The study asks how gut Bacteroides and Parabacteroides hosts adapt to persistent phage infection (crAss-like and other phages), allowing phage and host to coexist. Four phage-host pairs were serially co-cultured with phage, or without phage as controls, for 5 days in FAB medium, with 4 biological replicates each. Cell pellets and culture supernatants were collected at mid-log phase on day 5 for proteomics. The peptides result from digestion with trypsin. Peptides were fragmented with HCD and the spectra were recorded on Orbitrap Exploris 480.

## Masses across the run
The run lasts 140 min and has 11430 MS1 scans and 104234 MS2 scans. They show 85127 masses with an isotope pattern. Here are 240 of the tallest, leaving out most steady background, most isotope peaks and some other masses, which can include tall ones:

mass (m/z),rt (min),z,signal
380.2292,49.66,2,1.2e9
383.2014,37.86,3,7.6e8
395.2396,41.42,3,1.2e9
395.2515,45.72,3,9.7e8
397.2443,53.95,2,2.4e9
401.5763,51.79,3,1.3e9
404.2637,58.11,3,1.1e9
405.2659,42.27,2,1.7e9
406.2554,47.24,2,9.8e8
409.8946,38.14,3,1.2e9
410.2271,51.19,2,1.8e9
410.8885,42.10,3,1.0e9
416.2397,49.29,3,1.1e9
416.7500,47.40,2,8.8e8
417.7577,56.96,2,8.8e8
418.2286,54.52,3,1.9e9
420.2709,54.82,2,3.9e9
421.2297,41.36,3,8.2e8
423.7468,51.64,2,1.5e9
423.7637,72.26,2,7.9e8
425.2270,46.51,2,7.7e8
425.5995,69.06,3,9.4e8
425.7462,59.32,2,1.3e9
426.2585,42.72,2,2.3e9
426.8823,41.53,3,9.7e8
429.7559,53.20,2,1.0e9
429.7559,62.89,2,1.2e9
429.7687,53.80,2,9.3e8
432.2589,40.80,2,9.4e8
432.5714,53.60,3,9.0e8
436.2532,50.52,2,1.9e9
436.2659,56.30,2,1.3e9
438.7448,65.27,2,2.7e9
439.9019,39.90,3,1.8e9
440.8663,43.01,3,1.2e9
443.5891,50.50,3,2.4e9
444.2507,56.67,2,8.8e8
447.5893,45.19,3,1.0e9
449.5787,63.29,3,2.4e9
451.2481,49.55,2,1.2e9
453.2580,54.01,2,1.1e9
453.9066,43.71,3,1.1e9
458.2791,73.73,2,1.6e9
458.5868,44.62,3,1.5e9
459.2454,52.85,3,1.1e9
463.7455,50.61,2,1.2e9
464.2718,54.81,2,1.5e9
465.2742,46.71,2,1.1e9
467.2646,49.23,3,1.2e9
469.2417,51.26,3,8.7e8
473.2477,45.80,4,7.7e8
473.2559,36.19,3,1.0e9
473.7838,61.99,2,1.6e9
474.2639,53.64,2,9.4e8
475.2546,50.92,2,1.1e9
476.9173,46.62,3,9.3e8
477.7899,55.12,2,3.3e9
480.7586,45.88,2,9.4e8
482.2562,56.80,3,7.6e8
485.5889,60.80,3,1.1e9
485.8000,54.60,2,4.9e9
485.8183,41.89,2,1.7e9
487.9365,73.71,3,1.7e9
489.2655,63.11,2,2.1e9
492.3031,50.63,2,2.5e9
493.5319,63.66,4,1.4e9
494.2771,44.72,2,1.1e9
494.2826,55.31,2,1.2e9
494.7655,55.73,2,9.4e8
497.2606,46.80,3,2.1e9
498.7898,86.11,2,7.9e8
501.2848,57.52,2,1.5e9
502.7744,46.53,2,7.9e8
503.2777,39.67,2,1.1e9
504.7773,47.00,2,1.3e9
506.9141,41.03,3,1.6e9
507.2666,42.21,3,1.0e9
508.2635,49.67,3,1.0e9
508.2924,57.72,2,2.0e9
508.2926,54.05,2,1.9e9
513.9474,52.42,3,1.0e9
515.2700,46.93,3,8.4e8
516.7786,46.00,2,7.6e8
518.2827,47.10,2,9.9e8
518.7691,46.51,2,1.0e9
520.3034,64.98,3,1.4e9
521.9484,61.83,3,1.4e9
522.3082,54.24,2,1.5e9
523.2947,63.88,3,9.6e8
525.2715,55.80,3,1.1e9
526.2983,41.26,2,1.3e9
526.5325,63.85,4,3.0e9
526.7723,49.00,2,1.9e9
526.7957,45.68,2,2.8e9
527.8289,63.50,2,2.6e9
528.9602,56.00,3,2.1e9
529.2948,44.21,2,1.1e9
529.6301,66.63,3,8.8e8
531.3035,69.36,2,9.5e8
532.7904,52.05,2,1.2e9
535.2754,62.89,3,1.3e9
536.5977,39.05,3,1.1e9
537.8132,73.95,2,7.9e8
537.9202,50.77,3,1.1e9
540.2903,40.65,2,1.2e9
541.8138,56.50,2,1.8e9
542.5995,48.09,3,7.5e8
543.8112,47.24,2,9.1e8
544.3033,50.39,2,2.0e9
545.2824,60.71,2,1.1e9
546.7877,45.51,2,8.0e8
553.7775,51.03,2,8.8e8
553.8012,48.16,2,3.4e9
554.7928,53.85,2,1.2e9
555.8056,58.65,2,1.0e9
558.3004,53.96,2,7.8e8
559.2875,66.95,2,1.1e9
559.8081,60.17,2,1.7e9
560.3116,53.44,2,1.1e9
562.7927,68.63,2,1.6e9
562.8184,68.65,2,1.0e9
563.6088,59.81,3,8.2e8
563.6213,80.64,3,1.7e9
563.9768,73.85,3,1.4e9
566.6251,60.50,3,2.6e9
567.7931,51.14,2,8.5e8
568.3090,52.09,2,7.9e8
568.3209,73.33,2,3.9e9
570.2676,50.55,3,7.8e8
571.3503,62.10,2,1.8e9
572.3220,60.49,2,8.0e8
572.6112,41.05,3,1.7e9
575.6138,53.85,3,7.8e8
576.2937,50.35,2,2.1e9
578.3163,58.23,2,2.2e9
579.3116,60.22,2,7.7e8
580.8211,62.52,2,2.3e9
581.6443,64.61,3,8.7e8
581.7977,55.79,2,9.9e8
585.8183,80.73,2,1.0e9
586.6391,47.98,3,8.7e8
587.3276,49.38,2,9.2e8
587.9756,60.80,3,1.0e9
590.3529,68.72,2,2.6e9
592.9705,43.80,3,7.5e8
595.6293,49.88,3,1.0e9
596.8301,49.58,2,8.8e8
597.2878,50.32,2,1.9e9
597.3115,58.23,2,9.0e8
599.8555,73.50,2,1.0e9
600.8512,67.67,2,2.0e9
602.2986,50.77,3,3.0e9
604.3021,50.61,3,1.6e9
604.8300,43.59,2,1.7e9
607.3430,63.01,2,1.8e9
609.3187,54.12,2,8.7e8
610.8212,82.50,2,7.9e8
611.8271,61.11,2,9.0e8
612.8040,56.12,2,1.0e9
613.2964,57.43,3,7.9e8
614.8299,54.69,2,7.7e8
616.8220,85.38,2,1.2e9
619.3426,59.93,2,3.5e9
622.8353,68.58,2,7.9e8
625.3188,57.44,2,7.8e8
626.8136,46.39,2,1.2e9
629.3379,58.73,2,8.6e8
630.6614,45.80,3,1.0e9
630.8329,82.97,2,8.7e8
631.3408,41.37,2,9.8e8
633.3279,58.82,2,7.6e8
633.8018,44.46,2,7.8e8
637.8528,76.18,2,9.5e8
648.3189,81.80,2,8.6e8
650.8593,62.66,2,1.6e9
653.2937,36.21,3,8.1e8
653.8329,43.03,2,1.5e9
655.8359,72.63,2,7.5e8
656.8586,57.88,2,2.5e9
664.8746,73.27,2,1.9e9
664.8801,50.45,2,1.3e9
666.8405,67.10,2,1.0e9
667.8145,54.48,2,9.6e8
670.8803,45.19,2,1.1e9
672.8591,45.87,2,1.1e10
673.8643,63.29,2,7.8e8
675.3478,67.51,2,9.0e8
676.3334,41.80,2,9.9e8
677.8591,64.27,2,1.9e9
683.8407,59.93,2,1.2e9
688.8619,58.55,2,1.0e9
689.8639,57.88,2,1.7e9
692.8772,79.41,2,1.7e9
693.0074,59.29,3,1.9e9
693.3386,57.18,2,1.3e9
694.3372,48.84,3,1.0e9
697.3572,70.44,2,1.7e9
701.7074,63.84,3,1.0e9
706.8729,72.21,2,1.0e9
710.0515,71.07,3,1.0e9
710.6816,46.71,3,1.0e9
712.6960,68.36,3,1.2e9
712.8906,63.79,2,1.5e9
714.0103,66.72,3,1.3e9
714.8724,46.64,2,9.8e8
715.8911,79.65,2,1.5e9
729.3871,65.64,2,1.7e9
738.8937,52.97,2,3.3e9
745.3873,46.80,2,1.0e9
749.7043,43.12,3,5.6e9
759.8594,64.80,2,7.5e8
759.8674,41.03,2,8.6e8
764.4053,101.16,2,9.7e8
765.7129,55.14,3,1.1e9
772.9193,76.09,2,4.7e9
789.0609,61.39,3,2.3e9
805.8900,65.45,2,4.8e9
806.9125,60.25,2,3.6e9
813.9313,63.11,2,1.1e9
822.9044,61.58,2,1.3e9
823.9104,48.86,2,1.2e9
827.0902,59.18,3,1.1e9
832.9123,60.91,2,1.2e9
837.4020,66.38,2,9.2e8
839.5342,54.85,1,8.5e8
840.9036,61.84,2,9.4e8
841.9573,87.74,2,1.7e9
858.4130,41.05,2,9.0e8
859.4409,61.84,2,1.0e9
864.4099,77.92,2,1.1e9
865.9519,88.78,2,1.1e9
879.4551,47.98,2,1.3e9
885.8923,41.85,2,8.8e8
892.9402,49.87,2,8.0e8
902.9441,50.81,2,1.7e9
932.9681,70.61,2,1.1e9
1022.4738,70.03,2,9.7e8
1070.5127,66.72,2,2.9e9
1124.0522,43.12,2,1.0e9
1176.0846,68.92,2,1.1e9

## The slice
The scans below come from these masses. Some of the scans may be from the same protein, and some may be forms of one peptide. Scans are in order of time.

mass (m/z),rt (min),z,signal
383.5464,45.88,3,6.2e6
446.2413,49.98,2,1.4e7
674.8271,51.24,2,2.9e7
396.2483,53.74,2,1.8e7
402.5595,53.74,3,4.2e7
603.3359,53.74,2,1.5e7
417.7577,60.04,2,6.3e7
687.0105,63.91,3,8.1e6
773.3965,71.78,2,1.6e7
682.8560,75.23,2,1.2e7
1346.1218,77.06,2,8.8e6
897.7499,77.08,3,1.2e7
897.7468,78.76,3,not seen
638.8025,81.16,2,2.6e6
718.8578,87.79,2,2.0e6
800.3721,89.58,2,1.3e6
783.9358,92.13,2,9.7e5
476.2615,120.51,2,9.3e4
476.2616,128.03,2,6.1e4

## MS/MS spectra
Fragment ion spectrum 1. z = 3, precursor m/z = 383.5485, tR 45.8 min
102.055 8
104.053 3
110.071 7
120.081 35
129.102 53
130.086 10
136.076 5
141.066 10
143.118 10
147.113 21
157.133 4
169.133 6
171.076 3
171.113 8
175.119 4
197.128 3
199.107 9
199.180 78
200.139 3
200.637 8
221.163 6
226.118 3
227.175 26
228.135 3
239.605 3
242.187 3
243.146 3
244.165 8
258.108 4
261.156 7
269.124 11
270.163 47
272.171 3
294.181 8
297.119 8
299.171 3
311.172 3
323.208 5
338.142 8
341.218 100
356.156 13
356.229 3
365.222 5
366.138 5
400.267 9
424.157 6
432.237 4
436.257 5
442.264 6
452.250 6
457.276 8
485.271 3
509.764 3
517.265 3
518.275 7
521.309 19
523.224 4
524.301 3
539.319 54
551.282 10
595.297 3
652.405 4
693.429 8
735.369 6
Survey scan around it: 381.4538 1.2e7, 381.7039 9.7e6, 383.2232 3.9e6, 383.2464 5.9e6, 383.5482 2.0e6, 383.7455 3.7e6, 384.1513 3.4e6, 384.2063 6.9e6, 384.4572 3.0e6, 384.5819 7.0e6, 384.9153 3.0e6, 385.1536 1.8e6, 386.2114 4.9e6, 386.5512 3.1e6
Interpreted peaks:
| m/z | ion |
|---|---|
| 147.113 | y1 +K |
| 294.181 | y2 +F |
| 365.222 | y3 +A |
| 436.257 | y4 +A |
| 551.282 | y5 +D |
| 518.275 | y9²⁺ |
| 242.187 | b2 +IK |
| 356.229 | b3 +N |
| 129.102 | y1-H2O |
| 130.086 | y1-NH3 |
| 509.764 | y9-NH3²⁺ |
| 102.055 | imm(E) |
| 120.081 | imm(F) |
Sequences that fit:
1. IKNIEDAAFK: fairly high, 90%
Probably mixed in: ILPTPPK, 2+, precursor 383.25. Ions: b2 227.175, y2 244.165, y3 341.218, y4 442.264, y5 539.319, y6 652.405

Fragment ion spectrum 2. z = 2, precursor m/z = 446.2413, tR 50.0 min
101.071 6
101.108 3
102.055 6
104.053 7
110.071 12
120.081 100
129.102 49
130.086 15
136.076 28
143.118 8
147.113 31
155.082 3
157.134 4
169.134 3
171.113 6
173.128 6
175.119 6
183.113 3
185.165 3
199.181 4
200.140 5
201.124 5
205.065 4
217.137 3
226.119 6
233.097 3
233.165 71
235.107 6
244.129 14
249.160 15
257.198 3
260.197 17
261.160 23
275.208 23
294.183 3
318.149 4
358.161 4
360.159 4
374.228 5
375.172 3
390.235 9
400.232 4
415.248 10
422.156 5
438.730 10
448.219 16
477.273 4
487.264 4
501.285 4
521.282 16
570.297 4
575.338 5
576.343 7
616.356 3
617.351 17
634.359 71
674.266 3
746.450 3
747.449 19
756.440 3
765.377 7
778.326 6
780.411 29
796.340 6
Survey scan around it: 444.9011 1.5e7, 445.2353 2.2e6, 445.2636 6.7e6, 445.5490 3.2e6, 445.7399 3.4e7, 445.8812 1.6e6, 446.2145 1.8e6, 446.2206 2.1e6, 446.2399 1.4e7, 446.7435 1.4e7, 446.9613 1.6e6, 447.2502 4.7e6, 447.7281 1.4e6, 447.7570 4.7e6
Interpreted peaks: none
Sequences that fit: none found

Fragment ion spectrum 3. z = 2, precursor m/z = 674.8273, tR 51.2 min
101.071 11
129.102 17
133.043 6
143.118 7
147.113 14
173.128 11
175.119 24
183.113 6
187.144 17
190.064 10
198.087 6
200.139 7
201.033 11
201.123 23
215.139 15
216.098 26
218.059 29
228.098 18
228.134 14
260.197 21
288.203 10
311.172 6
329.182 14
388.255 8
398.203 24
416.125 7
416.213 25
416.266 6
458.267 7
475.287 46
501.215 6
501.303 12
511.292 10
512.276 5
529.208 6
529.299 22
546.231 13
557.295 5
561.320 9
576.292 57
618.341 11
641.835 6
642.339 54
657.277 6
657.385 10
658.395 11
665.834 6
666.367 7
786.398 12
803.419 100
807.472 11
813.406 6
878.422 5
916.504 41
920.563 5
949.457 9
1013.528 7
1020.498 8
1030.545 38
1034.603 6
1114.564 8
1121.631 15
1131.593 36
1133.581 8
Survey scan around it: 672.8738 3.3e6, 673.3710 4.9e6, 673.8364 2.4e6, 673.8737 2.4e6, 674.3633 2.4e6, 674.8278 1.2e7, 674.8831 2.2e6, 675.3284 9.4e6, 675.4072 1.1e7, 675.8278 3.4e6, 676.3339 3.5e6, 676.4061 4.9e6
Interpreted peaks:
| m/z | ion |
|---|---|
| 175.119 | y1 +R |
| 288.203 | y2 +L |
| 416.266 | y3 +Q |
| 576.292 | y4 +C[+57.0215] |
| 803.419 | y6 +QV |
| 916.504 | y7 +L |
| 1030.545 | y8 +N |
| 1131.593 | y9 +T |
| 218.059 | b2 +GC[+57.0215] |
| 546.231 | b5 +TNL |
| 786.398 | y6-NH3 |
| 1013.528 | y8-NH3 |
| 1114.564 | y9-NH3 |
| 557.295 | y9-H2O²⁺ |
| 416.125 | b4-NH3 |
| 529.208 | b5-NH3 |
| 190.064 | a2 |
| 198.087 | internal TN-H2O |
| 200.139 | internal NL-CO |
| 216.098 | internal TN |
| 228.134 | internal NL |
| 311.172 | internal TNL-H2O |
| 329.182 | internal TNL |
| 101.071 | imm(Q) |
| 133.043 | imm(C(cam)) |
Sequences that fit:
1. GC[+57.0215]TNLQVC[+57.0215]QLR: high, 99%
Probably mixed in: TILAADASGNVSTK, 2+, precursor 674.36. Ions: y1 147.113, b2 215.139, y9 878.422, y10 949.457, y11 1020.498, y12 1133.581

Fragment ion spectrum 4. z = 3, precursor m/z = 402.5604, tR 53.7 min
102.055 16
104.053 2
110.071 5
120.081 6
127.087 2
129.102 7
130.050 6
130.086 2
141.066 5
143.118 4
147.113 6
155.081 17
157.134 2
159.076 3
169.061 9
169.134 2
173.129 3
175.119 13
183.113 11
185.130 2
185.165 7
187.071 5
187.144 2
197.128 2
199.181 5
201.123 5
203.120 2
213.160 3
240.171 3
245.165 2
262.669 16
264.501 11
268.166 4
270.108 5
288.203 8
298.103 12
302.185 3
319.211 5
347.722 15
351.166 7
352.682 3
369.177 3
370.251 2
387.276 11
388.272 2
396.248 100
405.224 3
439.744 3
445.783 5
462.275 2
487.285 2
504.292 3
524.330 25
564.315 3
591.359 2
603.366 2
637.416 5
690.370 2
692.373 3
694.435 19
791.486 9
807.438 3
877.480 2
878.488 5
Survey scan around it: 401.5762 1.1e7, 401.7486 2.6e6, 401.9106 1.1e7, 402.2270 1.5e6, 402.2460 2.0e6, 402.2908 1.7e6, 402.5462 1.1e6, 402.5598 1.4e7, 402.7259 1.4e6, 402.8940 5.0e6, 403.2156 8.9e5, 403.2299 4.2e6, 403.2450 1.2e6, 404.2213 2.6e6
Interpreted peaks:
| m/z | ion |
|---|---|
| 175.119 | y1 +R |
| 288.203 | y2 +I |
| 387.276 | y3 +V |
| 524.330 | y4 +H |
| 262.669 | y4²⁺ |
| 637.416 | y5 +I |
| 319.211 | y5²⁺ |
| 694.435 | y6 +G |
| 347.722 | y6²⁺ |
| 791.486 | y7 +P |
| 396.248 | y7²⁺ |
| 445.783 | y8²⁺ +V |
| 187.071 | b2 +EG |
| 169.061 | b2-H2O |
| 298.103 | b3-H2O |
| 102.055 | a1 |
| 159.076 | a2 |
| 127.087 | internal PG-CO |
| 155.081 | internal PG |
| 169.134 | internal VP-CO |
| 185.165 | internal VI-CO |
| 197.128 | internal VP |
| 213.160 | internal VI |
| 268.166 | internal PGI |
| 405.224 | internal PGIH |
| 504.292 | internal PGIHV |
| 110.071 | imm(H) |
Sequences that fit:
1. EGEVPGIHVIR: high, 99%

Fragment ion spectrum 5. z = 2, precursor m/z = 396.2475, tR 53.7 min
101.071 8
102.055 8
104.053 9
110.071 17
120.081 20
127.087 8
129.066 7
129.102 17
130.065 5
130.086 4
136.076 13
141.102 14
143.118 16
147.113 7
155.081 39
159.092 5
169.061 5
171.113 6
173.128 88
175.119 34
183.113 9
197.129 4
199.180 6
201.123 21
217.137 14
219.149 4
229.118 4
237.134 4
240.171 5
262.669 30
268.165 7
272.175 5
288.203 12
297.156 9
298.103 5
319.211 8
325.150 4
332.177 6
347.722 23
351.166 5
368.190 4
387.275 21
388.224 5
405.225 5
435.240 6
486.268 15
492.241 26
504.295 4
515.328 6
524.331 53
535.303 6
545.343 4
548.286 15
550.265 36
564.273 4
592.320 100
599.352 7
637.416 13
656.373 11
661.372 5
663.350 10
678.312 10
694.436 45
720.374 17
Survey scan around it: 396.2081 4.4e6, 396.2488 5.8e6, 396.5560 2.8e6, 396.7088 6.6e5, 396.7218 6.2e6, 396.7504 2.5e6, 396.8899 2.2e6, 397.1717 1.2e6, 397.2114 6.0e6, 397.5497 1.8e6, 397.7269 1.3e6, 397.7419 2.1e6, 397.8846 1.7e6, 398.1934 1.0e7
Compared with scan 4, this peptide measures about 414.18 Da lighter. The two peak together, so the shorter may have broken off the longer in the ion source. Recurring here: that scan's y2, y3, y4, y4²⁺, y5, y5²⁺, y6 and y6²⁺.
Interpreted peaks:
| m/z | ion |
|---|---|
| 175.119 | y1 +R |
| 288.203 | y2 +I |
| 387.275 | y3 +V |
| 524.331 | y4 +H |
| 262.669 | y4²⁺ |
| 637.416 | y5 +I |
| 319.211 | y5²⁺ |
| 694.436 | y6 +G |
| 347.722 | y6²⁺ |
| 155.081 | b2 +PG |
| 268.165 | b3 +I |
| 405.225 | b4 +H |
| 504.295 | b5 +V |
| 127.087 | a2 |
| 240.171 | a3 |
| 110.071 | imm(H) |
Sequences that fit:
1. PGIHVIR: high, 99%

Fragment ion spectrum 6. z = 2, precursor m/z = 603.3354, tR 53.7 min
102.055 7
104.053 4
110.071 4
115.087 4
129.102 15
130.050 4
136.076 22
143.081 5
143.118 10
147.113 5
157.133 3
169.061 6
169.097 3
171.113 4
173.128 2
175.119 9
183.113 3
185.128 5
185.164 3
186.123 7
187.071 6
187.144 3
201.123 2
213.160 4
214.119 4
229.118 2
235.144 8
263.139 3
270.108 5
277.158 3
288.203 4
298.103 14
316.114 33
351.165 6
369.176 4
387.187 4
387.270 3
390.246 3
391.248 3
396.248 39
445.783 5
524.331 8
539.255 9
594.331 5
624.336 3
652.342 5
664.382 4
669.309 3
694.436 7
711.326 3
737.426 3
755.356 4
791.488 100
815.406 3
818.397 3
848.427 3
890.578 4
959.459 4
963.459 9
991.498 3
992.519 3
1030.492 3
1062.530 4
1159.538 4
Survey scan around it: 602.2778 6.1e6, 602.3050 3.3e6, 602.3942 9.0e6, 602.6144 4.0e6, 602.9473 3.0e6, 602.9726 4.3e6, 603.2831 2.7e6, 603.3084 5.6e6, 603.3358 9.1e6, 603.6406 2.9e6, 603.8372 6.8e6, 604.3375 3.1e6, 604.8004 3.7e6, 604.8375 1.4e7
Same neutral mass as scan 4, in a different charge state and at about the same time. The peaks in common include that scan's y1, y2, y3, y4, y6, y7, y7²⁺ and y8²⁺.
Interpreted peaks:
| m/z | ion |
|---|---|
| 175.119 | y1 +R |
| 288.203 | y2 +I |
| 387.270 | y3 +V |
| 524.331 | y4 +H |
| 694.436 | y6 +GI |
| 791.488 | y7 +P |
| 396.248 | y7²⁺ |
| 445.783 | y8²⁺ +V |
| 187.071 | b2 +EG |
| 316.114 | b3 +E |
| 169.061 | b2-H2O |
| 298.103 | b3-H2O |
| 102.055 | a1 |
| 594.331 | p-H2O²⁺ |
| 143.118 | internal GI-CO |
| 171.113 | internal GI |
| 185.164 | internal VI-CO |
| 201.123 | internal EV-CO |
| 213.160 | internal VI |
| 229.118 | internal EV |
| 110.071 | imm(H) |
Sequences that fit:
1. EGEVPGIHVIR: high, 99%
Probably mixed in: VYSGKIEAGSYIYNSR, 3+, precursor 602.97. Ions: b2 263.139, y4 539.255, y5 652.342, y6 815.406, y8 959.459, y9 1030.492, y10 1159.538

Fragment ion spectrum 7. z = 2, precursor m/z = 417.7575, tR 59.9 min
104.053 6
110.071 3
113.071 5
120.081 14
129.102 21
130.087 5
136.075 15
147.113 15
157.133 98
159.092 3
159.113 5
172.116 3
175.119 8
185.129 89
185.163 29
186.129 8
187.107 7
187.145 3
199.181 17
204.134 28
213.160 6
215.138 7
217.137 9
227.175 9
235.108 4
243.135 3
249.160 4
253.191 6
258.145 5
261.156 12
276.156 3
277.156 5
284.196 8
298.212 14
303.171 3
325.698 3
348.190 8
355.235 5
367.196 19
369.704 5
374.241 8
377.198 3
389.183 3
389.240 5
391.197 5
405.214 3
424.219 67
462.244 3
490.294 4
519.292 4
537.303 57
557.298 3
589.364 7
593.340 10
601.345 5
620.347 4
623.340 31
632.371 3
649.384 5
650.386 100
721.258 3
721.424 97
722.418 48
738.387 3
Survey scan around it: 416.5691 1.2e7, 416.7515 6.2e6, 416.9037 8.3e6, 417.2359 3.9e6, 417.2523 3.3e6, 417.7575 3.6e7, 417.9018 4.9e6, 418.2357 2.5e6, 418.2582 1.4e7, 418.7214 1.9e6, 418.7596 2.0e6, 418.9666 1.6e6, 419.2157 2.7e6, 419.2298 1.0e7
Interpreted peaks:
| m/z | ion |
|---|---|
| 147.113 | y1 +K |
| 204.134 | y2 +G |
| 367.196 | y3 +Y |
| 424.219 | y4 +G |
| 537.303 | y5 +I |
| 650.386 | y6 +L |
| 325.698 | y6²⁺ |
| 721.424 | y7 +A |
| 185.129 | b2 +IA |
| 298.212 | b3 +L |
| 129.102 | y1-H2O |
| 130.087 | y1-NH3 |
| 187.107 | y2-NH3 |
| 157.133 | a2 |
| 199.181 | internal LI-CO |
| 227.175 | internal LI |
| 284.196 | internal LIG |
| 355.235 | internal ALIG |
| 391.197 | internal IGYG |
| 136.075 | imm(Y) |
| 186.129 | b2 13C |
Sequences that fit:
1. IALIGYGK: high, 98%

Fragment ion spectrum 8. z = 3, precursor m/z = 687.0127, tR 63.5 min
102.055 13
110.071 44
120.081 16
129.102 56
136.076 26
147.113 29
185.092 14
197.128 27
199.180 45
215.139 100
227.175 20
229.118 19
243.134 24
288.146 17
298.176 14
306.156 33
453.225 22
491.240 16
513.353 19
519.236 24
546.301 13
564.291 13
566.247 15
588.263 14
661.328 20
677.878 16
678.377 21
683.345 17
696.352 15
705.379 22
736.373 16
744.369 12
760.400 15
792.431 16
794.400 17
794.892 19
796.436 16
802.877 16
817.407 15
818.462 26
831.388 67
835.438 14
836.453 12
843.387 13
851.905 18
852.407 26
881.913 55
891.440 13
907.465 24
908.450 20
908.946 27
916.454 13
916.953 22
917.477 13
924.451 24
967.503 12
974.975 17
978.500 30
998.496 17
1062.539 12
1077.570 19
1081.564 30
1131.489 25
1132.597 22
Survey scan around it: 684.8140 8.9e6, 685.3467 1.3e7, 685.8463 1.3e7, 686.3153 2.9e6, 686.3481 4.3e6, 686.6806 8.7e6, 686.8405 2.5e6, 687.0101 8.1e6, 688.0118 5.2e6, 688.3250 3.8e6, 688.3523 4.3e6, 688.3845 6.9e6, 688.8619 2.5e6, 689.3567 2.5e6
Interpreted peaks:
| m/z | ion |
|---|---|
| 147.113 | y1 +K |
| 683.345 | y6 |
| 796.436 | y7 +I |
| 1081.564 | y10 +GEV |
| 794.400 | y14²⁺ |
| 851.905 | y15²⁺ +D |
| 908.450 | y16²⁺ +L |
| 243.134 | b2 +EI |
| 129.102 | y1-H2O |
| 843.387 | y15-NH3²⁺ |
| 831.388 | b7-H2O |
| 102.055 | a1 |
| 215.139 | a2 |
| 110.071 | imm(H) |
| 136.076 | imm(Y) |
| 852.407 | y15²⁺ 13C |
| 908.946 | y16²⁺ 13C |
Sequences that fit:
1. EILDTNYQGEVINHDVAK selected as M+1: fairly high, 85%

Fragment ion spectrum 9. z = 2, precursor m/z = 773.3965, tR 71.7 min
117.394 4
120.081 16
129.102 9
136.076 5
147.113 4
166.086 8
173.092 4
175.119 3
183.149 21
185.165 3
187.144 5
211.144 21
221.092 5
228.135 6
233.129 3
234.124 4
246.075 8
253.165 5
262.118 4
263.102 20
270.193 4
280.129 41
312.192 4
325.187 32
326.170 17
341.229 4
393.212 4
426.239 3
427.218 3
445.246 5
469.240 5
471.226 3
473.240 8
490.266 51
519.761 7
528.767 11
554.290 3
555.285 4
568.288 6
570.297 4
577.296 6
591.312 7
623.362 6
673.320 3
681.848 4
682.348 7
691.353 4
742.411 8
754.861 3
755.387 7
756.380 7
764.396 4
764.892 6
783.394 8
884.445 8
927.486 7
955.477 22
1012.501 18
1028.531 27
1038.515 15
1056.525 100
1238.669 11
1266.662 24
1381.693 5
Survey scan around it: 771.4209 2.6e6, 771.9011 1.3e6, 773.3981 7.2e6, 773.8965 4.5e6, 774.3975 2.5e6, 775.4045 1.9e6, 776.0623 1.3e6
Interpreted peaks:
| m/z | ion |
|---|---|
| 166.086 | y1 +F |
| 280.129 | y2 +N |
| 393.212 | y3 +L |
| 490.266 | y4 +P |
| 591.312 | y5 +T |
| 270.193 | b2 +IR |
| 341.229 | b3 +A |
| 623.362 | b6 +PNA |
| 783.394 | b7 +C[+57.0215] |
| 884.445 | b8 +T |
| 955.477 | b9 +A |
| 1056.525 | b10 +T |
| 528.767 | b10²⁺ |
| 577.296 | b11²⁺ +P |
| 1266.662 | b12 +L |
| 262.118 | y2-H2O |
| 263.102 | y2-NH3 |
| 473.240 | y4-NH3 |
| 253.165 | b2-NH3 |
| 469.240 | b9-H2O²⁺ |
| 1038.515 | b10-H2O |
| 519.761 | b10-H2O²⁺ |
| 568.288 | b11-H2O²⁺ |
| 681.848 | b13-H2O²⁺ |
| 682.348 | b13-NH3²⁺ |
| 927.486 | a9 |
| 1028.531 | a10 |
| 1238.669 | a12 |
| 764.396 | p-H2O²⁺ |
| 173.092 | internal TA |
| 183.149 | internal PL-CO |
| 211.144 | internal PL |
| 228.135 | internal LN |
| 312.192 | internal TPL |
| 325.187 | internal PLN |
| 120.081 | imm(F) |
| 764.892 | p-H2O²⁺ 13C |
Sequences that fit:
1. IRAPNAC[+57.0215]TATPLNF: high, 99%

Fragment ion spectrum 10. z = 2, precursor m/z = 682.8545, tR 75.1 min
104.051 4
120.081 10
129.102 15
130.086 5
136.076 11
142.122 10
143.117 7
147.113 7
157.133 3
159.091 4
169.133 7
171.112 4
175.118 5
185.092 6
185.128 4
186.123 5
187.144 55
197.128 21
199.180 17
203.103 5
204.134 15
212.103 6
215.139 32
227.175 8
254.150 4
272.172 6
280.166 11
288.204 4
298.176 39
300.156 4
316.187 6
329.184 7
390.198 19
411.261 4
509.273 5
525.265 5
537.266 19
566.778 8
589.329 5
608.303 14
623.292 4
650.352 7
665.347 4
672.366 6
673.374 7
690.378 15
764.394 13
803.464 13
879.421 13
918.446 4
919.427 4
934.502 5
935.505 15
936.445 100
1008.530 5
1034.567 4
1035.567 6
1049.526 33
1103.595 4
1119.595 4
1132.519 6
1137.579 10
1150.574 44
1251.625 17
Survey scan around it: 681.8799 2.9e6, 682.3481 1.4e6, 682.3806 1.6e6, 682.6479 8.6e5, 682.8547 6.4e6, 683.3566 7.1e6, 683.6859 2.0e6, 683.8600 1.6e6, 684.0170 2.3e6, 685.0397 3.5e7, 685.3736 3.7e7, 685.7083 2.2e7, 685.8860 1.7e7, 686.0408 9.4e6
Interpreted peaks:
| m/z | ion |
|---|---|
| 147.113 | y1 +K |
| 204.134 | y2 +G |
| 390.198 | y4 +GE |
| 537.266 | y5 +F |
| 650.352 | y6 +L |
| 764.394 | y7 +N |
| 879.421 | y8 +D |
| 936.445 | y9 +G |
| 1049.526 | y10 +L |
| 525.265 | y10²⁺ |
| 1150.574 | y11 +T |
| 1251.625 | y12 +T |
| 215.139 | b2 +IT |
| 316.187 | b3 +T |
| 129.102 | y1-H2O |
| 130.086 | y1-NH3 |
| 186.123 | y2-H2O |
| 197.128 | b2-H2O |
| 298.176 | b3-H2O |
| 411.261 | b4-H2O |
| 187.144 | a2 |
| 143.117 | internal LG-CO |
| 171.112 | internal LG |
| 185.092 | internal TT-H2O |
| 203.103 | internal TT |
| 120.081 | imm(F) |
Sequences that fit:
1. ITTLGDNLFGEGK: high, 99%

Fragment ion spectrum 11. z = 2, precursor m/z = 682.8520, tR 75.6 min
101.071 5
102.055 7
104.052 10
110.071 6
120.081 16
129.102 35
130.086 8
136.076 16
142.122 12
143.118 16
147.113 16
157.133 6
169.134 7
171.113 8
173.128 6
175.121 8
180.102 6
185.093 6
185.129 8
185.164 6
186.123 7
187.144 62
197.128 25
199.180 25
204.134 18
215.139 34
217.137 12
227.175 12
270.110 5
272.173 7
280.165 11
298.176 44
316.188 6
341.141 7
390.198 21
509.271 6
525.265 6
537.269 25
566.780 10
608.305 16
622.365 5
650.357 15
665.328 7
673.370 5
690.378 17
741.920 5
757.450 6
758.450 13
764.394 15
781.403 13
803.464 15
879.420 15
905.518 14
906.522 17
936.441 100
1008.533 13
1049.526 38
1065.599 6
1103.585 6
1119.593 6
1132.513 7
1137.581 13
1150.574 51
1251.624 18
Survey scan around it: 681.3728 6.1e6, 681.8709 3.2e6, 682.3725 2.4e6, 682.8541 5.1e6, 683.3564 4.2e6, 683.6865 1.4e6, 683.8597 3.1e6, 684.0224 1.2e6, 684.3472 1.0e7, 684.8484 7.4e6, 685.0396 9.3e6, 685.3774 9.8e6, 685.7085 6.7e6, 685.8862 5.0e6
Same precursor as scan 10 and at about the same time. The peaks in common include scan 10's y6, y7, y8, y9, y10, y10²⁺, y11 and y12.
Interpreted peaks:
| m/z | ion |
|---|---|
| 147.113 | y1 +K |
| 204.134 | y2 +G |
| 390.198 | y4 +GE |
| 537.269 | y5 +F |
| 650.357 | y6 +L |
| 764.394 | y7 +N |
| 879.420 | y8 +D |
| 936.441 | y9 +G |
| 1049.526 | y10 +L |
| 525.265 | y10²⁺ |
| 1150.574 | y11 +T |
| 1251.624 | y12 +T |
| 215.139 | b2 +IT |
| 316.188 | b3 +T |
| 129.102 | y1-H2O |
| 130.086 | y1-NH3 |
| 186.123 | y2-H2O |
| 566.780 | y11-H2O²⁺ |
| 197.128 | b2-H2O |
| 298.176 | b3-H2O |
| 187.144 | a2 |
| 143.118 | internal LG-CO |
| 171.113 | internal LG |
| 102.055 | imm(E) |
| 120.081 | imm(F) |
Sequences that fit:
1. ITTLGDNLFGEGK: fairly high, 90%

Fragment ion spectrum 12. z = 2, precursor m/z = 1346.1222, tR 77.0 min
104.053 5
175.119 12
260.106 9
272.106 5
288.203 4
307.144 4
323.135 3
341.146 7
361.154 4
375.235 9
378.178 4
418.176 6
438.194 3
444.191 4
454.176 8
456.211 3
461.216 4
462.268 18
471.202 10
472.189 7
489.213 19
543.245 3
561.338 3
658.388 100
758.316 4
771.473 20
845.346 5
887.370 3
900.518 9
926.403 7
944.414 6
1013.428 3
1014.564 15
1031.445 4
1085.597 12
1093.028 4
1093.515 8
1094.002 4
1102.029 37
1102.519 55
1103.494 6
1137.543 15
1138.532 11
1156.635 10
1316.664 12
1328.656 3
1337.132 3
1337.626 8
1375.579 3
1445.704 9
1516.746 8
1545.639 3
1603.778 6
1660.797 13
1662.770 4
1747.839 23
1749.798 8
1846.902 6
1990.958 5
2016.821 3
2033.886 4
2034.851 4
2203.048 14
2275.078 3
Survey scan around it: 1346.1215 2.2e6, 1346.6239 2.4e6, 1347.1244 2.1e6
Interpreted peaks:
| m/z | ion |
|---|---|
| 175.119 | y1 +R |
| 288.203 | y2 +I |
| 375.235 | y3 +S |
| 462.268 | y4 +S |
| 561.338 | y5 +V |
| 658.388 | y6 +P |
| 771.473 | y7 +L |
| 900.518 | y8 +E |
| 1014.564 | y9 +N |
| 1085.597 | y10 +A |
| 1156.635 | y11 +A |
| 1316.664 | y12 +C[+57.0215] |
| 1445.704 | y13 +E |
| 1516.746 | y14 +A |
| 1603.778 | y15 +S |
| 1660.797 | y16 +G |
| 1747.839 | y17 +S |
| 1846.902 | y18 +V |
| 1990.958 | y20 +GS |
| 2203.048 | y22 +PD |
| 1102.029 | y22²⁺ |
| 1137.543 | y23²⁺ +A |
| 418.176 | b4 |
| 489.213 | b5 +A |
| 758.316 | b8 +PDG |
| 845.346 | b9 +S |
| 944.414 | b10 +V |
| 1031.445 | b11 +S |
| 1375.579 | b15 |
| 1093.028 | y22-H2O²⁺ |
| 1093.515 | y22-NH3²⁺ |
| 272.106 | b3-H2O |
| 471.202 | b5-H2O |
| 472.189 | b5-NH3 |
| 926.403 | b10-H2O |
| 1013.428 | b11-H2O |
| 2016.821 | b21-NH3 |
| 461.216 | a5 |
| 1337.132 | p-H2O²⁺ |
| 1337.626 | p-NH3²⁺ |
| 260.106 | internal MQ |
| 341.146 | internal APDG |
| 361.154 | internal TMQ |
| 456.211 | internal PDGSV |
| 543.245 | internal PDGSVS |
| 104.053 | imm(M) |
Sequences that fit:
1. GTMQAPDGSVSGSAEC[+57.0215]AANELPVSSIR: high, 99%

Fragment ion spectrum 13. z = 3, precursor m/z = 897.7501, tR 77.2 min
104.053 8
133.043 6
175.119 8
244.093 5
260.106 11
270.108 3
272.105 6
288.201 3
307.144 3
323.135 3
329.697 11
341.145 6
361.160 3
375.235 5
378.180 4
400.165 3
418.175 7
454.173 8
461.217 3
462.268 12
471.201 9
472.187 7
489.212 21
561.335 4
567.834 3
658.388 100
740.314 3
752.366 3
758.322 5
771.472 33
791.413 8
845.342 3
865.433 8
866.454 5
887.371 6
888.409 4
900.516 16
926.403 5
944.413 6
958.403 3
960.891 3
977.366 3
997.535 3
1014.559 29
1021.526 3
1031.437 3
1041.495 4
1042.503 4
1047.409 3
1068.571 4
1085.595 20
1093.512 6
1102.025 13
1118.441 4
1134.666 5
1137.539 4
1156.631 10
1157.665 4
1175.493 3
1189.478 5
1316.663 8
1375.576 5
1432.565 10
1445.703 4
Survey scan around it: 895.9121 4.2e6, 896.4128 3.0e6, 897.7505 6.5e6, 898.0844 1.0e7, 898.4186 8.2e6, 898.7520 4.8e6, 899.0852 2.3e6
The same neutral mass as scan 12, at another charge and at about the same time. Recurring here: that scan's y8, y9, y10, y11, y12, y13, y22²⁺ and y23²⁺.
Interpreted peaks:
| m/z | ion |
|---|---|
| 175.119 | y1 +R |
| 288.201 | y2 +I |
| 375.235 | y3 +S |
| 462.268 | y4 +S |
| 561.335 | y5 +V |
| 658.388 | y6 +P |
| 329.697 | y6²⁺ |
| 771.472 | y7 +L |
| 900.516 | y8 +E |
| 1014.559 | y9 +N |
| 1085.595 | y10 +A |
| 1156.631 | y11 +A |
| 1316.663 | y12 +C[+57.0215] |
| 1445.703 | y13 +E |
| 1102.025 | y22²⁺ |
| 1137.539 | y23²⁺ +A |
| 418.175 | b4 |
| 489.212 | b5 +A |
| 845.342 | b9 |
| 944.413 | b10 +V |
| 1031.437 | b11 +S |
| 1175.493 | b13 +GS |
| 1375.576 | b15 +AE |
| 997.535 | y9-NH3 |
| 1068.571 | y10-NH3 |
| 1093.512 | y22-NH3²⁺ |
| 272.105 | b3-H2O |
| 400.165 | b4-H2O |
| 471.201 | b5-H2O |
| 472.187 | b5-NH3 |
| 926.403 | b10-H2O |
| 461.217 | a5 |
| 244.093 | internal NE |
| 260.106 | internal MQ |
| 270.108 | internal PDG |
| 341.145 | internal APDG |
| 104.053 | imm(M) |
| 133.043 | imm(C(cam)) |
Sequences that fit:
1. GTMQAPDGSVSGSAEC[+57.0215]AANELPVSSIR: high, 99%

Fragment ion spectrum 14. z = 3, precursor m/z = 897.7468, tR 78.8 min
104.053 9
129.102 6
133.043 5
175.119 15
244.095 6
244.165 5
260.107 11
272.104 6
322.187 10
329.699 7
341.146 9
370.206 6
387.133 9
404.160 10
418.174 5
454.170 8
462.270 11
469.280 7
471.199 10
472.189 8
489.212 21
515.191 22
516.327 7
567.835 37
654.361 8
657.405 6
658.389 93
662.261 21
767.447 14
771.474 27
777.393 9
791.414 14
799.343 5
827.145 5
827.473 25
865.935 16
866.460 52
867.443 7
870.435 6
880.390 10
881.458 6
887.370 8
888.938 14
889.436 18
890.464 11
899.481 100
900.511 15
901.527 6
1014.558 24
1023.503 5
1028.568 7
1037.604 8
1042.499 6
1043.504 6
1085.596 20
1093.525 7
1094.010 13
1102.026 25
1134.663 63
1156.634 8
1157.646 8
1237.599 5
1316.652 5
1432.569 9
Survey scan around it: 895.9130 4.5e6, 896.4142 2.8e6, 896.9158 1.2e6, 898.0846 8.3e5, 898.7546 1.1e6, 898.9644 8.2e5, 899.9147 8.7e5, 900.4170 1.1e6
Same precursor as scan 13, but 2 min later. The peaks in common include that scan's y6²⁺, y7, y8, y9, y10, y11, y12 and y22²⁺.
Interpreted peaks:
| m/z | ion |
|---|---|
| 175.119 | y1 +R |
| 462.270 | y4 +SSI |
| 658.389 | y6 +PV |
| 329.699 | y6²⁺ |
| 771.474 | y7 +L |
| 900.511 | y8 +E |
| 1014.558 | y9 +N |
| 1085.596 | y10 +A |
| 1156.634 | y11 +A |
| 1316.652 | y12 +C[+57.0215] |
| 1102.026 | y22²⁺ |
| 418.174 | b4 |
| 489.212 | b5 +A |
| 272.104 | b3-H2O |
| 471.199 | b5-H2O |
| 472.189 | b5-NH3 |
| 341.146 | internal APDG |
| 104.053 | imm(M) |
| 133.043 | imm(C(cam)) |
| 1157.646 | y11 13C |
Sequences that fit:
1. GTMQAPDGSVSGSAEC[+57.0215]AANELPVSSIR: fairly high, 90%

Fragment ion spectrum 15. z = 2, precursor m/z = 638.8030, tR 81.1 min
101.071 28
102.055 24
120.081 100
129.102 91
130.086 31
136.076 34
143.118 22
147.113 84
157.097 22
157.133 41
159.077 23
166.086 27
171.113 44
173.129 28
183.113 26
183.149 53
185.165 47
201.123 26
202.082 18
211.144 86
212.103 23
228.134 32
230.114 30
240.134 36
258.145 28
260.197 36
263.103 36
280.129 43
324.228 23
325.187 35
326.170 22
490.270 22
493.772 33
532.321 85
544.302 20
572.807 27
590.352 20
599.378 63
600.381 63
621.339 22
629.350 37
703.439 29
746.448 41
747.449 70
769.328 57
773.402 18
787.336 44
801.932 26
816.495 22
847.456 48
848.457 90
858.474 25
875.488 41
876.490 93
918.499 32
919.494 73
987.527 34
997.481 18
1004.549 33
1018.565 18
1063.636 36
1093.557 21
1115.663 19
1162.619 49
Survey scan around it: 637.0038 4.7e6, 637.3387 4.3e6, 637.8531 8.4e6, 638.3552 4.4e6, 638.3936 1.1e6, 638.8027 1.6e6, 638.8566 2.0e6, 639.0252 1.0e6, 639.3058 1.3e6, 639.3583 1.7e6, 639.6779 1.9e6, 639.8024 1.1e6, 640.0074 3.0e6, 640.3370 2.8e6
Against scan 9, this peptide measures about 269.19 Da lighter. Recurring here: scan 9's y1, y2 and y4. Moved by the same mass: that scan's b10 to 787.336 (b8 here), b12 to 997.481 (b10 here).
Interpreted peaks:
| m/z | ion |
|---|---|
| 166.086 | y1 +F |
| 280.129 | y2 +N |
| 490.270 | y4 +PL |
| 787.336 | b8 |
| 997.481 | b10 +PL |
| 263.103 | y2-NH3 |
| 769.328 | b8-H2O |
| 120.081 | imm(F) |
Sequences that fit:
1. APNAC[+57.0215]TATPLNF: fairly high, 90%

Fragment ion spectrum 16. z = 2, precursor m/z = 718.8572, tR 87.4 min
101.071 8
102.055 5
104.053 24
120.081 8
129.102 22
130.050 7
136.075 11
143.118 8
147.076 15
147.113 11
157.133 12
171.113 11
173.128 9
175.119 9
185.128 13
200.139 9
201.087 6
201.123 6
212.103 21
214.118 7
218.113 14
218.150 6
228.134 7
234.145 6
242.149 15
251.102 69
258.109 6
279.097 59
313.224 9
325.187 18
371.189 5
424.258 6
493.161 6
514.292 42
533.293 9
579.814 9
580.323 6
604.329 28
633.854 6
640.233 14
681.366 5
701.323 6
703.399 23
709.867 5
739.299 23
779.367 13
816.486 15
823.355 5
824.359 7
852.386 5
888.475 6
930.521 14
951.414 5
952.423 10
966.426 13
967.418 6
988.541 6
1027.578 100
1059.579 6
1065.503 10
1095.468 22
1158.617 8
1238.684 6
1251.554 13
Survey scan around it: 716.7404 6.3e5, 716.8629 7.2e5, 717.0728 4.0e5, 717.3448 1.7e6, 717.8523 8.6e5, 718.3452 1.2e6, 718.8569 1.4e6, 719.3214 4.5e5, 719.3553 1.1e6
Interpreted peaks:
| m/z | ion |
|---|---|
| 147.113 | y1 +K |
| 234.145 | y2 +S |
| 533.293 | y5 +ADL |
| 604.329 | y6 +A |
| 703.399 | y7 +V |
| 816.486 | y8 +L |
| 930.521 | y9 +N |
| 1027.578 | y10 +P |
| 514.292 | y10²⁺ |
| 1158.617 | y11 +M |
| 579.814 | y11²⁺ |
| 279.097 | b2 +DY |
| 129.102 | y1-H2O |
| 251.102 | a2 |
| 143.118 | internal VA-CO |
| 171.113 | internal VA |
| 173.128 | internal LS-CO |
| 200.139 | internal NL-CO |
| 201.123 | internal LS |
| 212.103 | internal PN |
| 228.134 | internal NL |
| 242.149 | internal VAA |
| 258.109 | internal AAD |
| 325.187 | internal PNL |
| 371.189 | internal AADL |
| 424.258 | internal PNLV |
| 104.053 | imm(M) |
| 136.075 | imm(Y) |
Sequences that fit:
1. DYMPNLVAADLSK: high, 99%

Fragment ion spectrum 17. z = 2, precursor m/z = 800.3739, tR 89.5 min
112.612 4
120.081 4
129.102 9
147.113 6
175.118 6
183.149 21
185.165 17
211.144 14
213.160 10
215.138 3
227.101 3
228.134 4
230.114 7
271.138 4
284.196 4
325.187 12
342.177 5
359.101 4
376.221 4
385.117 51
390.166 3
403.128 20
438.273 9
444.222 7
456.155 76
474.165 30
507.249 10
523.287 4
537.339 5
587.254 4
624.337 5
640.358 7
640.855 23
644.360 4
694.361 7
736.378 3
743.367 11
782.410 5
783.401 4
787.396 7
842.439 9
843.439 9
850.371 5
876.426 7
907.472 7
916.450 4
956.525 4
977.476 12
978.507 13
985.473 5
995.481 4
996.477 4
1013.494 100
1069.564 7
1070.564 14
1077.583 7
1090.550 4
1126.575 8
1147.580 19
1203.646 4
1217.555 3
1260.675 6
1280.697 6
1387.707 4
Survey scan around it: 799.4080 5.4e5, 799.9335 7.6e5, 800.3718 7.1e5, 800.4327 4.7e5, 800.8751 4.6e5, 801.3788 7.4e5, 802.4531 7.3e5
Interpreted peaks:
| m/z | ion |
|---|---|
| 147.113 | y1 +K |
| 376.221 | y3 +TQ |
| 523.287 | y4 +F |
| 624.337 | y5 +T |
| 787.396 | y6 +Y |
| 1013.494 | y8 +PE |
| 507.249 | y8²⁺ |
| 1126.575 | y9 +I |
| 403.128 | b4 |
| 474.165 | b5 +A |
| 587.254 | b6 +I |
| 129.102 | y1-H2O |
| 995.481 | y8-H2O |
| 996.477 | y8-NH3 |
| 385.117 | b4-H2O |
| 456.155 | b5-H2O |
| 183.149 | internal IP-CO |
| 211.144 | internal IP |
| 227.101 | internal PE |
| 230.114 | internal TQ |
| 390.166 | internal PEY |
| 120.081 | imm(F) |
Sequences that fit:
1. C[+39.9949]SATAIPEYTFTQK: medium, 70%

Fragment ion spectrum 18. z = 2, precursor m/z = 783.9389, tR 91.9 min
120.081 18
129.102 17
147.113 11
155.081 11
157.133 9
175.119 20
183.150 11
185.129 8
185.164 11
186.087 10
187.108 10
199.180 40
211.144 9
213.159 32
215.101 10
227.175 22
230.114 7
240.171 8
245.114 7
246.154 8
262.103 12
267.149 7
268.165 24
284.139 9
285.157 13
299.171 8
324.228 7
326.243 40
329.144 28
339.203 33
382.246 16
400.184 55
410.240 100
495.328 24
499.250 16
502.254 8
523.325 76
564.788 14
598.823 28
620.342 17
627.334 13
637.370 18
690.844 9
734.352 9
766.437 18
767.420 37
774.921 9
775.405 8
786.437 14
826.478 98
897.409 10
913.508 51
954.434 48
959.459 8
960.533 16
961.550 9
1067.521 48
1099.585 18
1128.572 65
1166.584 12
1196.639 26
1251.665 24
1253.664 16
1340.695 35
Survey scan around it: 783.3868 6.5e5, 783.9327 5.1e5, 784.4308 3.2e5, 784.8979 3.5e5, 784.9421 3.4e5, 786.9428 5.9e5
Interpreted peaks:
| m/z | ion |
|---|---|
| 175.119 | y1 +R |
| 246.154 | y2 +A |
| 826.478 | y7 |
| 913.508 | y8 +S |
| 1099.585 | y9 +W |
| 1196.639 | y10 +P |
| 598.823 | y10²⁺ |
| 1253.664 | y11 +G |
| 627.334 | y11²⁺ |
| 1340.695 | y12 +S |
| 227.175 | b2 +LL |
| 199.180 | a2 |
| 774.921 | p-H2O²⁺ |
| 339.203 | internal PQI |
Sequences that fit:
1. LLSGPWSPQIELAR: high, 99%
Probably mixed in: DVNAVLGYMEQQAK, 2+, precursor 783.38. Ions: y1 147.113, b2 215.101, b3 329.144, b4 400.184, b5 499.250, y6 734.352, y7 897.409, y8 954.434, y9 1067.521, y10 1166.584

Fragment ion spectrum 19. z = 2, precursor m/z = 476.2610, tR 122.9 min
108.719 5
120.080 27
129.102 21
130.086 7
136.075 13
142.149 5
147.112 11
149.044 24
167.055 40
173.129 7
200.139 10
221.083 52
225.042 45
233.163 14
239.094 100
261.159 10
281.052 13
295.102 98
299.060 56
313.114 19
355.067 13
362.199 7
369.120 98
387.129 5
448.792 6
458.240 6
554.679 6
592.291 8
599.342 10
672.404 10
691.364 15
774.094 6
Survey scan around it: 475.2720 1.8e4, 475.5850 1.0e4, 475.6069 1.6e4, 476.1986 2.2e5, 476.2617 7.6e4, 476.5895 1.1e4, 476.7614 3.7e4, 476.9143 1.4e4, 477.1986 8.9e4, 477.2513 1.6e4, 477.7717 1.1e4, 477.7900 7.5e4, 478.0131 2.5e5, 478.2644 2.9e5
Interpreted peaks:
| m/z | ion |
|---|---|
| 147.112 | y1 +K |
| 362.199 | y4 +GTG |
| 592.291 | y6 +TE |
| 691.364 | y7 +V |
| 261.159 | b2 +IF |
| 129.102 | y1-H2O |
| 130.086 | y1-NH3 |
| 233.163 | a2 |
| 120.080 | imm(F) |
Sequences that fit:
1. IFVTEGTGK: medium, 80%

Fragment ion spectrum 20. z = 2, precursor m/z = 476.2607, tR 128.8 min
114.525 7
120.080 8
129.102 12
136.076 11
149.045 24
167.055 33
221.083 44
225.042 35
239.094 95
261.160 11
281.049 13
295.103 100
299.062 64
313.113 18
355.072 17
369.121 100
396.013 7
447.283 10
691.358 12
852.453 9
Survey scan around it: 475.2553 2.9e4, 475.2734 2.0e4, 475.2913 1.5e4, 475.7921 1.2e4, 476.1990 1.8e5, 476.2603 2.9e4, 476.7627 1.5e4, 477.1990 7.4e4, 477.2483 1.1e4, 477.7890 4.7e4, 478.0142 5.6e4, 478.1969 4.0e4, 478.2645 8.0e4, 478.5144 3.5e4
Interpreted peaks:
| m/z | ion |
|---|---|
| 261.160 | b2 +FI |
| 691.358 | b6 |
| 129.102 | y1-H2O |
| 120.080 | imm(F) |
Sequences that fit:
1. FIIDTTNK: low, 40%

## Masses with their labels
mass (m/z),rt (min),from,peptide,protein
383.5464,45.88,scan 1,IKNIEDAAFK,Leucine-rich repeat domain-containing protein (A0A415ANP9)
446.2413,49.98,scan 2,unknown,-
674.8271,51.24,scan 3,GC[+57.0215]TNLQVC[+57.0215]QLR,Leucine-rich repeat domain-containing protein (A0A415ANP9)
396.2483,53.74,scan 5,PGIHVIR,4-hydroxy-tetrahydrodipicolinate reductase (A0A139KSL6)
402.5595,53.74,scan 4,EGEVPGIHVIR,4-hydroxy-tetrahydrodipicolinate reductase (A0A139KSL6)
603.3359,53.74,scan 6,EGEVPGIHVIR,4-hydroxy-tetrahydrodipicolinate reductase (A0A139KSL6)
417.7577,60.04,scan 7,IALIGYGK,4-hydroxy-tetrahydrodipicolinate reductase (A0A139KSL6)
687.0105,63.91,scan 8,EILDTNYQGEVINHDVAK selected as M+1,acrA
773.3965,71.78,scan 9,IRAPNAC[+57.0215]TATPLNF,Alkaline phosphatase family protein (A0A412PGW8)
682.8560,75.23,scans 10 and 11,ITTLGDNLFGEGK,Leucine-rich repeat domain-containing protein (A0A415ANP9)
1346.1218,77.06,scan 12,GTMQAPDGSVSGSAEC[+57.0215]AANELPVSSIR,a variant or close relative of 4-hydroxy-tetrahydrodipicolinate reductase (A0A139KSL6)
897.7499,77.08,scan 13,GTMQAPDGSVSGSAEC[+57.0215]AANELPVSSIR,a variant or close relative of 4-hydroxy-tetrahydrodipicolinate reductase (A0A139KSL6)
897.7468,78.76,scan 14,GTMQAPDGSVSGSAEC[+57.0215]AANELPVSSIR,a variant or close relative of 4-hydroxy-tetrahydrodipicolinate reductase (A0A139KSL6)
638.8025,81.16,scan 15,APNAC[+57.0215]TATPLNF,Alkaline phosphatase family protein (A0A412PGW8)
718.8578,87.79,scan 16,DYMPNLVAADLSK,Leucine-rich repeat domain-containing protein (A0A415ANP9)
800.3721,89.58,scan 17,C[+39.9949]SATAIPEYTFTQK (uncertain),"Leucine-rich repeat domain-containing protein (A0A415ANP9), if the peptide is right"
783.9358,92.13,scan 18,LLSGPWSPQIELAR,Alkaline phosphatase family protein (A0A412PGW8)
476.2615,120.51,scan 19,IFVTEGTGK (uncertain),"rpsI, if the peptide is right"
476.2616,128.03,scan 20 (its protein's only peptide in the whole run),FIIDTTNK (only a guess),"Uncharacterized protein (A0A4S2F5S9), if the peptide is right (rests on one peptide)"

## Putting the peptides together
- Scans 1, 3, 10, 11 and 16: 4 peptides of Leucine-rich repeat domain-containing protein (DWX27_06805, A0A415ANP9, Bacteroides intestinalis). These scans cover residues 138-158, 249-261 and 335-347 of its 353 residues. Scan 17 may belong here too.
- Scans 4, 5, 6, 7, 12, 13 and 14: 4 peptides of 4-hydroxy-tetrahydrodipicolinate reductase (HMPREF2531_04799, A0A139KSL6, Bacteroides intestinalis) or of its close relatives.
- Scans 9, 15 and 18: 3 peptides of Alkaline phosphatase family protein (DWX27_04390, A0A412PGW8, Bacteroides intestinalis). These scans cover residues 424-437 and 509-522 of its 522 residues.